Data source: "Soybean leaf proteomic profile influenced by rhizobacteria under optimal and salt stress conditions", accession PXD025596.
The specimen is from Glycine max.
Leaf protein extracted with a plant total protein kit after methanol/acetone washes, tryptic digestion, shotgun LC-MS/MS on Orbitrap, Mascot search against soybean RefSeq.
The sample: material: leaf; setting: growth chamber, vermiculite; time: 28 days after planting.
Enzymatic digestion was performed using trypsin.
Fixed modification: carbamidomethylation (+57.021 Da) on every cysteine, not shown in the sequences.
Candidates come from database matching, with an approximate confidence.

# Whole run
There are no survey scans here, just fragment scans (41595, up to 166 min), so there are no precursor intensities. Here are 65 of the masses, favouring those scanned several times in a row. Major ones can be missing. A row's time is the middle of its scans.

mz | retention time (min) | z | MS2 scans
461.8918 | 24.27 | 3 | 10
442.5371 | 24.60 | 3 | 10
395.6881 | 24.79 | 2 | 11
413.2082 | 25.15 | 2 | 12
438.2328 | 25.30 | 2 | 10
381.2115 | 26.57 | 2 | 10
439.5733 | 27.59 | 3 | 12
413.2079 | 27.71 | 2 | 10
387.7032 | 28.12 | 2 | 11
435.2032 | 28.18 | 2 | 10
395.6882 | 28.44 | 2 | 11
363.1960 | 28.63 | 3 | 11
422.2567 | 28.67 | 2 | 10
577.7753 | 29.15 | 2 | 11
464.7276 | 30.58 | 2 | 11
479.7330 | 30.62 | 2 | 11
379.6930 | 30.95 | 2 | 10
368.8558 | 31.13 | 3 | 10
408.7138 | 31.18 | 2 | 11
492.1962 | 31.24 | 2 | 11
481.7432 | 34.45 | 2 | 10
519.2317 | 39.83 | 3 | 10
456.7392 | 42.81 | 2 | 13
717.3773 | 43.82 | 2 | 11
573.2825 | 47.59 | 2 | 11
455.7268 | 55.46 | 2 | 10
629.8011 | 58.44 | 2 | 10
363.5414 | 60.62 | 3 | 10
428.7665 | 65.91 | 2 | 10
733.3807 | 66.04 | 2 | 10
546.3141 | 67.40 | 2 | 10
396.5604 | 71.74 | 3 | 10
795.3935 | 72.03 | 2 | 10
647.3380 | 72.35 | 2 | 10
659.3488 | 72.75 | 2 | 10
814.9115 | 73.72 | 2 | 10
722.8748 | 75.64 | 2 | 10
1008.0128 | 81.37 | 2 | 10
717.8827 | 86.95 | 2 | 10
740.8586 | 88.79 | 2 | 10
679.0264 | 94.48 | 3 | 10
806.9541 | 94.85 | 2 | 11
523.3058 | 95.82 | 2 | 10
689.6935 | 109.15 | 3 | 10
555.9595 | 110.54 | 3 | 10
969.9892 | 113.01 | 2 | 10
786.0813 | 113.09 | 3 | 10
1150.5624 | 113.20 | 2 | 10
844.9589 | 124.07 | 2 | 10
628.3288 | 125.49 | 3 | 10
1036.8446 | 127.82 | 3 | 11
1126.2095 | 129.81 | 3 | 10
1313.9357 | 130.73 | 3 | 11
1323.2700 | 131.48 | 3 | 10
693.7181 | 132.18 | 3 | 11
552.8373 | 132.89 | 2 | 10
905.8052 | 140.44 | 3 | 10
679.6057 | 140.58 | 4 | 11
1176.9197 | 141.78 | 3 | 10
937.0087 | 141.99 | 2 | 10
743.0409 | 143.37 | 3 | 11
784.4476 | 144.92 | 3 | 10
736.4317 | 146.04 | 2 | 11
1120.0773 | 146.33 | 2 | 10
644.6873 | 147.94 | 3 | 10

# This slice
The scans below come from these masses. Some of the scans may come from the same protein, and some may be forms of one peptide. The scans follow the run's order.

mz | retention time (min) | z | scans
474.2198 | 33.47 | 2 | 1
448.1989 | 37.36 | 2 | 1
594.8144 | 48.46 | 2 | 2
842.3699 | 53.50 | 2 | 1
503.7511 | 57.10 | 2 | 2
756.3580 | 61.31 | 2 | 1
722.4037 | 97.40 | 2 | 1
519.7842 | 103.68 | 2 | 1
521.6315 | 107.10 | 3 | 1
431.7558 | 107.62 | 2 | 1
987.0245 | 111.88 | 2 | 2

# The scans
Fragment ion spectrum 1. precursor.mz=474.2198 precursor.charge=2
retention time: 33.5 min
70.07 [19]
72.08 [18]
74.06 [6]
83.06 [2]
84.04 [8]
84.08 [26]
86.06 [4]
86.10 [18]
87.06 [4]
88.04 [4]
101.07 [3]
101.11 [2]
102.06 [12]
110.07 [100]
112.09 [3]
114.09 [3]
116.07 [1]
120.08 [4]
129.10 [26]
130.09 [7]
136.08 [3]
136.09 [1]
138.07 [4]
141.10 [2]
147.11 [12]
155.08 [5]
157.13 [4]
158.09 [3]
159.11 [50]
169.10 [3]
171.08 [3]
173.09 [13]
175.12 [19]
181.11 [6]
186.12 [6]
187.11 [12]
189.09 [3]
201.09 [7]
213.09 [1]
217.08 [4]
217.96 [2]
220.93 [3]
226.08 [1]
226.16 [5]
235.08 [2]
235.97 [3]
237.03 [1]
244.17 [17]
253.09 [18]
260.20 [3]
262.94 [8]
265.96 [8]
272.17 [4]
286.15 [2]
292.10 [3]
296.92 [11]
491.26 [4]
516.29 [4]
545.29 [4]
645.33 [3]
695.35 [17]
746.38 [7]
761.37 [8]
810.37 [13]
Annotation: 175.12 is y1 +R; 491.26 is y4 +STQ; 695.35 is y6 +GF; 810.37 is y7 +D; 253.09 is b2 +HD; 158.09 is y1-NH3; 286.15 is y2-NH3; 235.08 is b2-H2O; 292.10 is b3-H2O; 74.06 is imm T; 84.04 is imm Q-NH3; 88.04 is imm D; 101.07 is imm Q; 110.07 is imm H; 112.09 is imm R-NH3; 120.08 is imm F
Interpretation: HDGFSTQR
Reliability: 75%
Lower-ranked matches: none

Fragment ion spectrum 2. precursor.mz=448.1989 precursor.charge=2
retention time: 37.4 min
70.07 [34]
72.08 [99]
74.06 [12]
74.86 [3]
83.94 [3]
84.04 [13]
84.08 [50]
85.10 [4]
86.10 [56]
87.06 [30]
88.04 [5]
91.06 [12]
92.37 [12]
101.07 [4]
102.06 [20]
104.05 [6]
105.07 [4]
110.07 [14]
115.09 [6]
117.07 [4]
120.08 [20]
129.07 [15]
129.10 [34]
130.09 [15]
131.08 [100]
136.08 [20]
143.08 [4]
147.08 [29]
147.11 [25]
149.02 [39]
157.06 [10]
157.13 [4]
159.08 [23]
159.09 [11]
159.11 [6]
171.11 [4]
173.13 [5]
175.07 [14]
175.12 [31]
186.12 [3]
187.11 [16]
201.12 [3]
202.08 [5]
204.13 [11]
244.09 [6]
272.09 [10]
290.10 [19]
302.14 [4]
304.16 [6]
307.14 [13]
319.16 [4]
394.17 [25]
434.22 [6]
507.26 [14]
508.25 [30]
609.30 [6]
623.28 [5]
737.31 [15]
Annotation: 175.12 is y1 +R; 304.16 is y2 +E; 508.25 is y4 +GF; 623.28 is y5 +D; 737.31 is y6 +N; 159.08 is b2 +SA; 131.08 is a2; 84.04 is imm E-H2O; 87.06 is imm N; 88.04 is imm D; 102.06 is imm E; 120.08 is imm F
Interpretation: SANDGFER
Reliability: 98%
Lower-ranked matches: none

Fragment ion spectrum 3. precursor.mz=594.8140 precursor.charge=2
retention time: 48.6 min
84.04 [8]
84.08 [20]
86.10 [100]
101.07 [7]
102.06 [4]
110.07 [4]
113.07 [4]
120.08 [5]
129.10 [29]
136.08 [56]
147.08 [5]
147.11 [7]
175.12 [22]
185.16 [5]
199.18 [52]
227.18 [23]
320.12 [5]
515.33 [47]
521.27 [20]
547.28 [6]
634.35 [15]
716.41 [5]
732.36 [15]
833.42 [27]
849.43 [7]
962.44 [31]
Annotation: 175.12 is y1 +R; 547.28 is y5; 732.36 is y7 +GQ; 833.42 is y8 +T; 962.44 is y9 +E; 227.18 is b2 +LL; 199.18 is a2; 84.04 is imm E-H2O; 86.10 is imm L/I; 101.07 is imm Q; 102.06 is imm E
Interpretation: LLETGQEATAR
Reliability: 99%
Lower-ranked matches: none

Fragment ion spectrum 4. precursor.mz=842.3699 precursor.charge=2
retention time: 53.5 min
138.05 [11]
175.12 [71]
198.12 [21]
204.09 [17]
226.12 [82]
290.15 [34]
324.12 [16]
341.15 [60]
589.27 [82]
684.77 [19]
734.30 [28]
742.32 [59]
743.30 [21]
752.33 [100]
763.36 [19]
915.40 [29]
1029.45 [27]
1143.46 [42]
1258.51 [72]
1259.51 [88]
Annotation: 175.12 is y1 +R; 290.15 is y2 +D; 589.27 is y5 +GQN; 752.33 is y6 +Y; 915.40 is y7 +Y; 1029.45 is y8 +N; 1143.46 is y9 +N; 1258.51 is y10 +D; 742.32 is y12 2+ +PQ; 684.77 is y11-H2O 2+; 198.12 is int. PQ-CO; 226.12 is int. PQ; 341.15 is int. PQD; 1259.51 is y10 iso1
Interpretation: ISPQDNNYYGQNDR
Reliability: 99%
Lower-ranked matches: none

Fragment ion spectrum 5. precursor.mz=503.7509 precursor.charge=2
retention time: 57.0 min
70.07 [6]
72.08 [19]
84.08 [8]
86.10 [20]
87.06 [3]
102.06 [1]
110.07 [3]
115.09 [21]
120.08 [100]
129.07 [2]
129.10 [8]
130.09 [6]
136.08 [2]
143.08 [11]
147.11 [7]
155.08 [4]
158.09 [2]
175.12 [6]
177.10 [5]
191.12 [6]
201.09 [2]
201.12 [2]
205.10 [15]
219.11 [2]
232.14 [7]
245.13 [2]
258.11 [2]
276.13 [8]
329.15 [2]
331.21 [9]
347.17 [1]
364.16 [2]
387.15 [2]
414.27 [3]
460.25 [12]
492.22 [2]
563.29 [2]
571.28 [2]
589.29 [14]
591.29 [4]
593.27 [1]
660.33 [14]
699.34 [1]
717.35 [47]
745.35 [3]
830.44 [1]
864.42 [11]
Annotation: 175.12 is y1 +R; 232.14 is y2 +G; 331.21 is y3 +V; 460.25 is y4 +E; 589.29 is y5 +E; 660.33 is y6 +A; 717.35 is y7 +G; 864.42 is y8 +F; 143.08 is b2 +AA; 347.17 is b4 +FG; 158.09 is y1-NH3; 571.28 is y5-H2O; 699.34 is y7-H2O; 115.09 is a2; 129.07 is int. GA; 177.10 is int. FG-CO; 191.12 is int. AF-CO; 201.09 is int. AE; 205.10 is int. FG; 219.11 is int. AF; 258.11 is int. GAE; 276.13 is int. AFG; 387.15 is int. GAEE; 72.08 is imm V; 102.06 is imm E; 120.08 is imm F
Interpretation: AAFGAEEVGR
Reliability: 99%
Lower-ranked matches: none

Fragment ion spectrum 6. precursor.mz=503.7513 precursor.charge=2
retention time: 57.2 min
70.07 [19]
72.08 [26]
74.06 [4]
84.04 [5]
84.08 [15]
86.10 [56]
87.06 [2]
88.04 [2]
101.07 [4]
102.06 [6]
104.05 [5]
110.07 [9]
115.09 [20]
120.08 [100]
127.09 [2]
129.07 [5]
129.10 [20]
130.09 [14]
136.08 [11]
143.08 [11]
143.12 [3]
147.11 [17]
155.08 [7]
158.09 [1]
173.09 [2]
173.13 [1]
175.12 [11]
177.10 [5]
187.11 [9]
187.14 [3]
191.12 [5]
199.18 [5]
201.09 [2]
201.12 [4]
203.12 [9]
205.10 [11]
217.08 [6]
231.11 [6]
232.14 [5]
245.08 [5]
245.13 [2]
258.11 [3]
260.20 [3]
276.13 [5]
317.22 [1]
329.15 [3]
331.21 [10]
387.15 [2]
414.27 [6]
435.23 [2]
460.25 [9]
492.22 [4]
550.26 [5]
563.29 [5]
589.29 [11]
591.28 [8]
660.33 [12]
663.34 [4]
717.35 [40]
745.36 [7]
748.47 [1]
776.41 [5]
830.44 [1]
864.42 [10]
The same precursor as scan 5 and at about the same time. Shared peaks include that scan's y1, y2, y3, y4, y5, y6, y7 and y8.
Annotation: 175.12 is y1 +R; 232.14 is y2 +G; 331.21 is y3 +V; 460.25 is y4 +E; 589.29 is y5 +E; 660.33 is y6 +A; 717.35 is y7 +G; 864.42 is y8 +F; 143.08 is b2 +AA; 158.09 is y1-NH3; 115.09 is a2; 101.07 is int. GA-CO; 129.07 is int. GA; 173.09 is int. AE-CO; 177.10 is int. FG-CO; 201.09 is int. AE; 205.10 is int. FG; 258.11 is int. GAE; 276.13 is int. AFG; 387.15 is int. GAEE; 72.08 is imm V; 84.04 is imm E-H2O; 102.06 is imm E; 120.08 is imm F
Interpretation: AAFGAEEVGR
Reliability: 99%
Lower-ranked matches: none

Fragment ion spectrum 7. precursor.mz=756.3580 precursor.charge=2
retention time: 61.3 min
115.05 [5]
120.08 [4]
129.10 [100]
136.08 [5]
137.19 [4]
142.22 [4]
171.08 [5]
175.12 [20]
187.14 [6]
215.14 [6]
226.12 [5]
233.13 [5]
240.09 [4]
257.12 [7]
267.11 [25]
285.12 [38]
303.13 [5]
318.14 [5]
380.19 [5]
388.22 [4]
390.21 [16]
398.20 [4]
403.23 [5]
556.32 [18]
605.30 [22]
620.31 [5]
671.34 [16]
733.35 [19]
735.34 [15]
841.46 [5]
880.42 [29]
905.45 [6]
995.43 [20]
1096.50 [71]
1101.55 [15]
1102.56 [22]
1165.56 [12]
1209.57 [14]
Annotation: 175.12 is y1 +R; 390.21 is y4 +SGA; 605.30 is y6 +SQ; 733.35 is y7 +Q; 880.42 is y8 +F; 995.43 is y9 +D; 1096.50 is y10 +T; 1209.57 is y11 +I; 115.05 is b2 +GG; 303.13 is b4 +ST; 285.12 is b4-H2O; 398.20 is b5-H2O; 187.14 is int. TI-CO; 215.14 is int. TI; 120.08 is imm F
Interpretation: GGSTITDFQSQSGAR
Reliability: 99%
Lower-ranked matches: none

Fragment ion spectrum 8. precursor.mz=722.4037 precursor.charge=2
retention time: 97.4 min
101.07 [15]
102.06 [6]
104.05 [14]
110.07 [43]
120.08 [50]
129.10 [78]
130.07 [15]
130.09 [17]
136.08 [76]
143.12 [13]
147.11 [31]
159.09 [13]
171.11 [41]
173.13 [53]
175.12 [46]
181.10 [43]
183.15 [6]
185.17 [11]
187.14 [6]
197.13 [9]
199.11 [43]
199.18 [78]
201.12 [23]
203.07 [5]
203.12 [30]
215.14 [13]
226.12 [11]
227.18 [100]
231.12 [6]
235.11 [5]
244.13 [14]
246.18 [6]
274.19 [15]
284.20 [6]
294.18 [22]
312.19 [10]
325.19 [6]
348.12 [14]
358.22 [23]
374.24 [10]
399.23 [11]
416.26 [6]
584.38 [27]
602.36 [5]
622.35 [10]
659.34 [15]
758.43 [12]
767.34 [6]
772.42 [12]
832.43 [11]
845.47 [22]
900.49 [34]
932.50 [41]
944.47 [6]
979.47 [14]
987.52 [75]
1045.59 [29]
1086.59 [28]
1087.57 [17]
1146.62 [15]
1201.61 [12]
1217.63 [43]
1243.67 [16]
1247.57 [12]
Annotation: 175.12 is y1 +R; 416.26 is y3 +IQ; 659.34 is y5 +NE; 900.49 is y8 +GAI; 987.52 is y9 +S; 1086.59 is y10 +V; 1217.63 is y11 +M; 227.18 is b2 +II; 358.22 is b3 +M; 199.18 is a2; 226.12 is int. VSG-H2O; 244.13 is int. VSG; 101.07 is imm Q; 102.06 is imm E; 104.05 is imm M
Interpretation: IIMVSGAINEIQR
Reliability: 99%
Lower-ranked matches: none

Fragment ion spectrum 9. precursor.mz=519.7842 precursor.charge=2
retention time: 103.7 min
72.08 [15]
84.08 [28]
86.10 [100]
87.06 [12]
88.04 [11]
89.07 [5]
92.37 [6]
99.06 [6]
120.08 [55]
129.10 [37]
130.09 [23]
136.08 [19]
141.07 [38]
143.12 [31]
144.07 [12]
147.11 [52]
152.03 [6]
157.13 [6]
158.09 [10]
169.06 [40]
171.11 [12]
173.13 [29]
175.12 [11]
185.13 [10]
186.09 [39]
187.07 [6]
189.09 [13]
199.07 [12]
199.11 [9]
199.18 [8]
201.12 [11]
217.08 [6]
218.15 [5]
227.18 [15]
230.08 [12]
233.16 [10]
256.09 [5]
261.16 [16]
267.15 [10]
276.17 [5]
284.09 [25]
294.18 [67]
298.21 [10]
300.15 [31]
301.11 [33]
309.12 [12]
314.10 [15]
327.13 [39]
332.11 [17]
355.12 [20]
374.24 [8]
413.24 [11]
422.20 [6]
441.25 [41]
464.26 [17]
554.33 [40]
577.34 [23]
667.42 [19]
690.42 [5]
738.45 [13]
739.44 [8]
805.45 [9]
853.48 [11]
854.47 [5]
Annotation: 147.11 is y1 +K; 294.18 is y2 +F; 441.25 is y3 +F; 554.33 is y4 +L; 667.42 is y5 +I; 738.45 is y6 +A; 853.48 is y7 +D; 186.09 is b2 +AN; 301.11 is b3 +D; 129.10 is y1-H2O; 130.09 is y1-NH3; 276.17 is y2-H2O; 169.06 is b2-NH3; 284.09 is b3-NH3; 355.12 is b4-NH3; 158.09 is a2; 157.13 is int. AI-CO; 185.13 is int. AI; 187.07 is int. DA; 199.18 is int. IL-CO; 227.18 is int. IL; 230.08 is int. ND; 233.16 is int. LF-CO; 261.16 is int. LF; 298.21 is int. AIL; 300.15 is int. DAI; 374.24 is int. ILF; 413.24 is int. DAIL; 84.08 is imm K-NH3; 86.10 is imm L/I; 87.06 is imm N; 88.04 is imm D; 120.08 is imm F
Interpretation: ANDAILFFK
Reliability: 99%
Lower-ranked matches: none

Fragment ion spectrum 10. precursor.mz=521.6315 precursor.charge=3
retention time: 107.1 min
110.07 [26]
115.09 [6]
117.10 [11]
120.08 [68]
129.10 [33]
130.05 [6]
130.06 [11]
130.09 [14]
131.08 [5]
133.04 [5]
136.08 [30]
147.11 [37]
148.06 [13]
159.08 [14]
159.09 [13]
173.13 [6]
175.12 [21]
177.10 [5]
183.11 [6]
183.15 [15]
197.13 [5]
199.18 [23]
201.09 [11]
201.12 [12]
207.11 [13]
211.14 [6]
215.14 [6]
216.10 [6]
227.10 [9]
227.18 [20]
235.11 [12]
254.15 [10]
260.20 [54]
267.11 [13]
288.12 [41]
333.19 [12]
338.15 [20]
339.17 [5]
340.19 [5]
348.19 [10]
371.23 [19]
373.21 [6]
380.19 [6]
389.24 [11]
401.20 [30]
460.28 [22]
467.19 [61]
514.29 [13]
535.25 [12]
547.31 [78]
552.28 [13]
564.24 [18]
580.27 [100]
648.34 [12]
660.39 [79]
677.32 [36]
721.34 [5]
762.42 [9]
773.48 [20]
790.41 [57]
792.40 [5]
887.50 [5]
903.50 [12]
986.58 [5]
Annotation: 147.11 is y1 +K; 260.20 is y2 +L; 389.24 is y3 +E; 460.28 is y4 +A; 547.31 is y5 +S; 660.39 is y6 +L; 773.48 is y7 +I; 201.09 is b2 +AE; 338.15 is b3 +H; 467.19 is b4 +E; 580.27 is b5 +L; 677.32 is b6 +P; 339.17 is b6 2+; 790.41 is b7 +L; 903.50 is b8 +I; 129.10 is y1-H2O; 130.09 is y1-NH3; 371.23 is y3-H2O; 552.28 is a5; 131.08 is int. SA-CO; 159.08 is int. SA; 173.13 is int. LS-CO; 183.11 is int. LS-H2O; 183.15 is int. LP-CO; 199.18 is int. LI-CO; 201.12 is int. LS; 211.14 is int. LP; 227.18 is int. LI; 267.11 is int. EH; 288.12 is int. SAE; 340.19 is int. ELP; 380.19 is int. HEL; 401.20 is int. LSAE; 110.07 is imm H
Interpretation: AEHELPLILSAELK
Reliability: 99%
Lower-ranked matches: none

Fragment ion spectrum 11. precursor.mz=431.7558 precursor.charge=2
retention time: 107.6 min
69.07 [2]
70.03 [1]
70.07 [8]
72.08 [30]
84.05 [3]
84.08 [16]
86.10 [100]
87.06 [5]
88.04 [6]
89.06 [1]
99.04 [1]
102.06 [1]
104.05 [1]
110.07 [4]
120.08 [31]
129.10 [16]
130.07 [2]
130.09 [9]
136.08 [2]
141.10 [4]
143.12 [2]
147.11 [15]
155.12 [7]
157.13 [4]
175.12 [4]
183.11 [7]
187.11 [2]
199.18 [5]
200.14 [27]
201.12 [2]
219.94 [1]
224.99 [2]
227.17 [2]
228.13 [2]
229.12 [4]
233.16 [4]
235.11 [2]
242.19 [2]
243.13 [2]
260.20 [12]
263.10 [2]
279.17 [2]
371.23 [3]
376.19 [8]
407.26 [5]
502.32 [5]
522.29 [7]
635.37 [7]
Annotation: 147.11 is y1 +K; 260.20 is y2 +I; 407.26 is y3 +F; 522.29 is y4 +D; 635.37 is y5 +L; 228.13 is b2 +NI; 129.10 is y1-H2O; 130.09 is y1-NH3; 242.19 is y2-H2O; 87.06 is a1; 200.14 is a2; 199.18 is int. IL-CO; 201.12 is int. LD-CO; 227.17 is int. IL; 229.12 is int. LD; 235.11 is int. DF-CO; 263.10 is int. DF; 376.19 is int. LDF; 84.08 is imm K-NH3; 86.10 is imm L/I; 88.04 is imm D; 120.08 is imm F
Interpretation: NILDFIK
Reliability: 30%
Lower-ranked matches: NIIDFLK (30%); NLLDFLK (30%)
The I/L forms fit the peaks equally well.

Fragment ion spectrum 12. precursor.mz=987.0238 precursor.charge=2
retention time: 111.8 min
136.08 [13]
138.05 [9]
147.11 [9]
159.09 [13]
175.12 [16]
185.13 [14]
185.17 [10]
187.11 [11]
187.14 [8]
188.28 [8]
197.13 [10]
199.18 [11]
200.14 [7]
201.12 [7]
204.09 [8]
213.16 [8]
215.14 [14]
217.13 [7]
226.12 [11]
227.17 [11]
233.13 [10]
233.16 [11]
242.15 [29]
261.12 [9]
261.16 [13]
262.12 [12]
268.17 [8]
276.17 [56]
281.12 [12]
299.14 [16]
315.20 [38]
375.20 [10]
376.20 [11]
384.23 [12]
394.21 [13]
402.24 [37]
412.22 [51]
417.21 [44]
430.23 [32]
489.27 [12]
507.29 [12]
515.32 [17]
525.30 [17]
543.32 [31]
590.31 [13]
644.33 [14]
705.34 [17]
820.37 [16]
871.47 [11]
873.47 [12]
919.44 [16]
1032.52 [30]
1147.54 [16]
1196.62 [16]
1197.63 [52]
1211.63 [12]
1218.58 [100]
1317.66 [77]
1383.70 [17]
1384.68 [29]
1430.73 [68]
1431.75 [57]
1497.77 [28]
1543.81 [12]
Annotation: 147.11 is y1 +K; 315.20 is y3 +PA; 402.24 is y4 +S; 489.27 is y5 +S; 590.31 is y6 +T; 705.34 is y7 +D; 820.37 is y8 +D; 919.44 is y9 +V; 1032.52 is y10 +L; 1147.54 is y11 +D; 1218.58 is y12 +A; 1317.66 is y13 +V; 1430.73 is y14 +L; 1543.81 is y15 +I; 185.13 is b2 +IA; 242.15 is b3 +G; 430.23 is b5 +ST; 543.32 is b6 +I; 200.14 is y2-H2O; 201.12 is y2-NH3; 384.23 is y4-H2O; 412.22 is b5-H2O; 525.30 is b6-H2O; 515.32 is a6; 185.17 is int. LV-CO; 187.14 is int. TI-CO; 197.13 is int. TI-H2O; 213.16 is int. LV; 215.14 is int. TI
Interpretation: IAGSTILVADLVDDTSSPAK
Reliability: 99%
Lower-ranked matches: none

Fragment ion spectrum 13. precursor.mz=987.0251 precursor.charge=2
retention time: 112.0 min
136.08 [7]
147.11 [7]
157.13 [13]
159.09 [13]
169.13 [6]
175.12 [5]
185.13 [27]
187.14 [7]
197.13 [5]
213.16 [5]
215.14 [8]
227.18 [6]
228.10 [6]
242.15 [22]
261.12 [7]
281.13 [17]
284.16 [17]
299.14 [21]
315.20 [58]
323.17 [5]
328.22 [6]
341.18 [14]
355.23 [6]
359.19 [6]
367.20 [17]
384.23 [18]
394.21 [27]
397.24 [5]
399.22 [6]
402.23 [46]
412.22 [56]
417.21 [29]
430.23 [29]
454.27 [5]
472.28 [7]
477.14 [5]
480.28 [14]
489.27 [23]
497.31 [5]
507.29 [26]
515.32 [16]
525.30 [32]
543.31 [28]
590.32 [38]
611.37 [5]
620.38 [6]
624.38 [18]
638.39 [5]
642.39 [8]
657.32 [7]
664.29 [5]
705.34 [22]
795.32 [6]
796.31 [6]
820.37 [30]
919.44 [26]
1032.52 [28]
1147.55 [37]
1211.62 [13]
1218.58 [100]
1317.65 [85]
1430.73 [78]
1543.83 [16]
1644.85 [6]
Same precursor as scan 12 and at about the same time. Recurring here: scan 12's y8, y9, y10, y11, y12, y13, y14 and y15.
Annotation: 147.11 is y1 +K; 315.20 is y3 +PA; 402.23 is y4 +S; 489.27 is y5 +S; 590.32 is y6 +T; 705.34 is y7 +D; 820.37 is y8 +D; 919.44 is y9 +V; 1032.52 is y10 +L; 1147.55 is y11 +D; 1218.58 is y12 +A; 1317.65 is y13 +V; 1430.73 is y14 +L; 1543.83 is y15 +I; 185.13 is b2 +IA; 242.15 is b3 +G; 430.23 is b5 +ST; 543.31 is b6 +I; 384.23 is y4-H2O; 412.22 is b5-H2O; 525.30 is b6-H2O; 638.39 is b7-H2O; 157.13 is a2; 515.32 is a6; 187.14 is int. TI-CO; 197.13 is int. TI-H2O; 213.16 is int. LV; 215.14 is int. TI; 227.18 is int. IL; 328.22 is int. TIL; 359.19 is int. GSTI; 399.22 is int. LVAD
Interpretation: IAGSTILVADLVDDTSSPAK
Reliability: 99%
Lower-ranked matches: none

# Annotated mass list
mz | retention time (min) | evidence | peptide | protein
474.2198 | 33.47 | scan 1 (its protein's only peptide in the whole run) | HDGFSTQR (uncertain) | GmCSyGT1, if the peptide is right (rests on one peptide)
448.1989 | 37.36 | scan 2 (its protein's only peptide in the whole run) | SANDGFER | Uncharacterized protein (I1L5U2) (rests on one peptide)
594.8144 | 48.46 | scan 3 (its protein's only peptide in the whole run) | LLETGQEATAR | IST1-like protein (I1JD91) (rests on one peptide)
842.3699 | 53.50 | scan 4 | ISPQDNNYYGQNDR | K Homology domain-containing protein (I1NHR6)
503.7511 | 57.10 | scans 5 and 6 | AAFGAEEVGR | VOC domain-containing protein (C6SZI9)
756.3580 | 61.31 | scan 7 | GGSTITDFQSQSGAR | K Homology domain-containing protein (I1NHR6)
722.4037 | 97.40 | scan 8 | IIMVSGAINEIQR | K Homology domain-containing protein (I1NHR6)
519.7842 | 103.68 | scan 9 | ANDAILFFK | VOC domain-containing protein (C6SZI9)
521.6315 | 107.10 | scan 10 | AEHELPLILSAELK | VOC domain-containing protein (C6SZI9)
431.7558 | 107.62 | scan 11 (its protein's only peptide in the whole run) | NILDFIK (I or L uncertain) | Bromo domain-containing protein (K7KMV6) (rests on one peptide)
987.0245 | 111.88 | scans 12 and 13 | IAGSTILVADLVDDTSSPAK | VOC domain-containing protein (C6SZI9)

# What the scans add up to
- Scans 4, 7 and 8: 3 peptides of K Homology domain-containing protein (LOC100806669, I1NHR6). These scans cover residues 54-68, 85-97 and 157-170 of its 337 residues.
- Scans 5, 6, 9, 10, 12 and 13: 4 peptides of VOC domain-containing protein (LOC100306467, C6SZI9). These scans cover residues 36-54 and 62-95 of its 165 residues.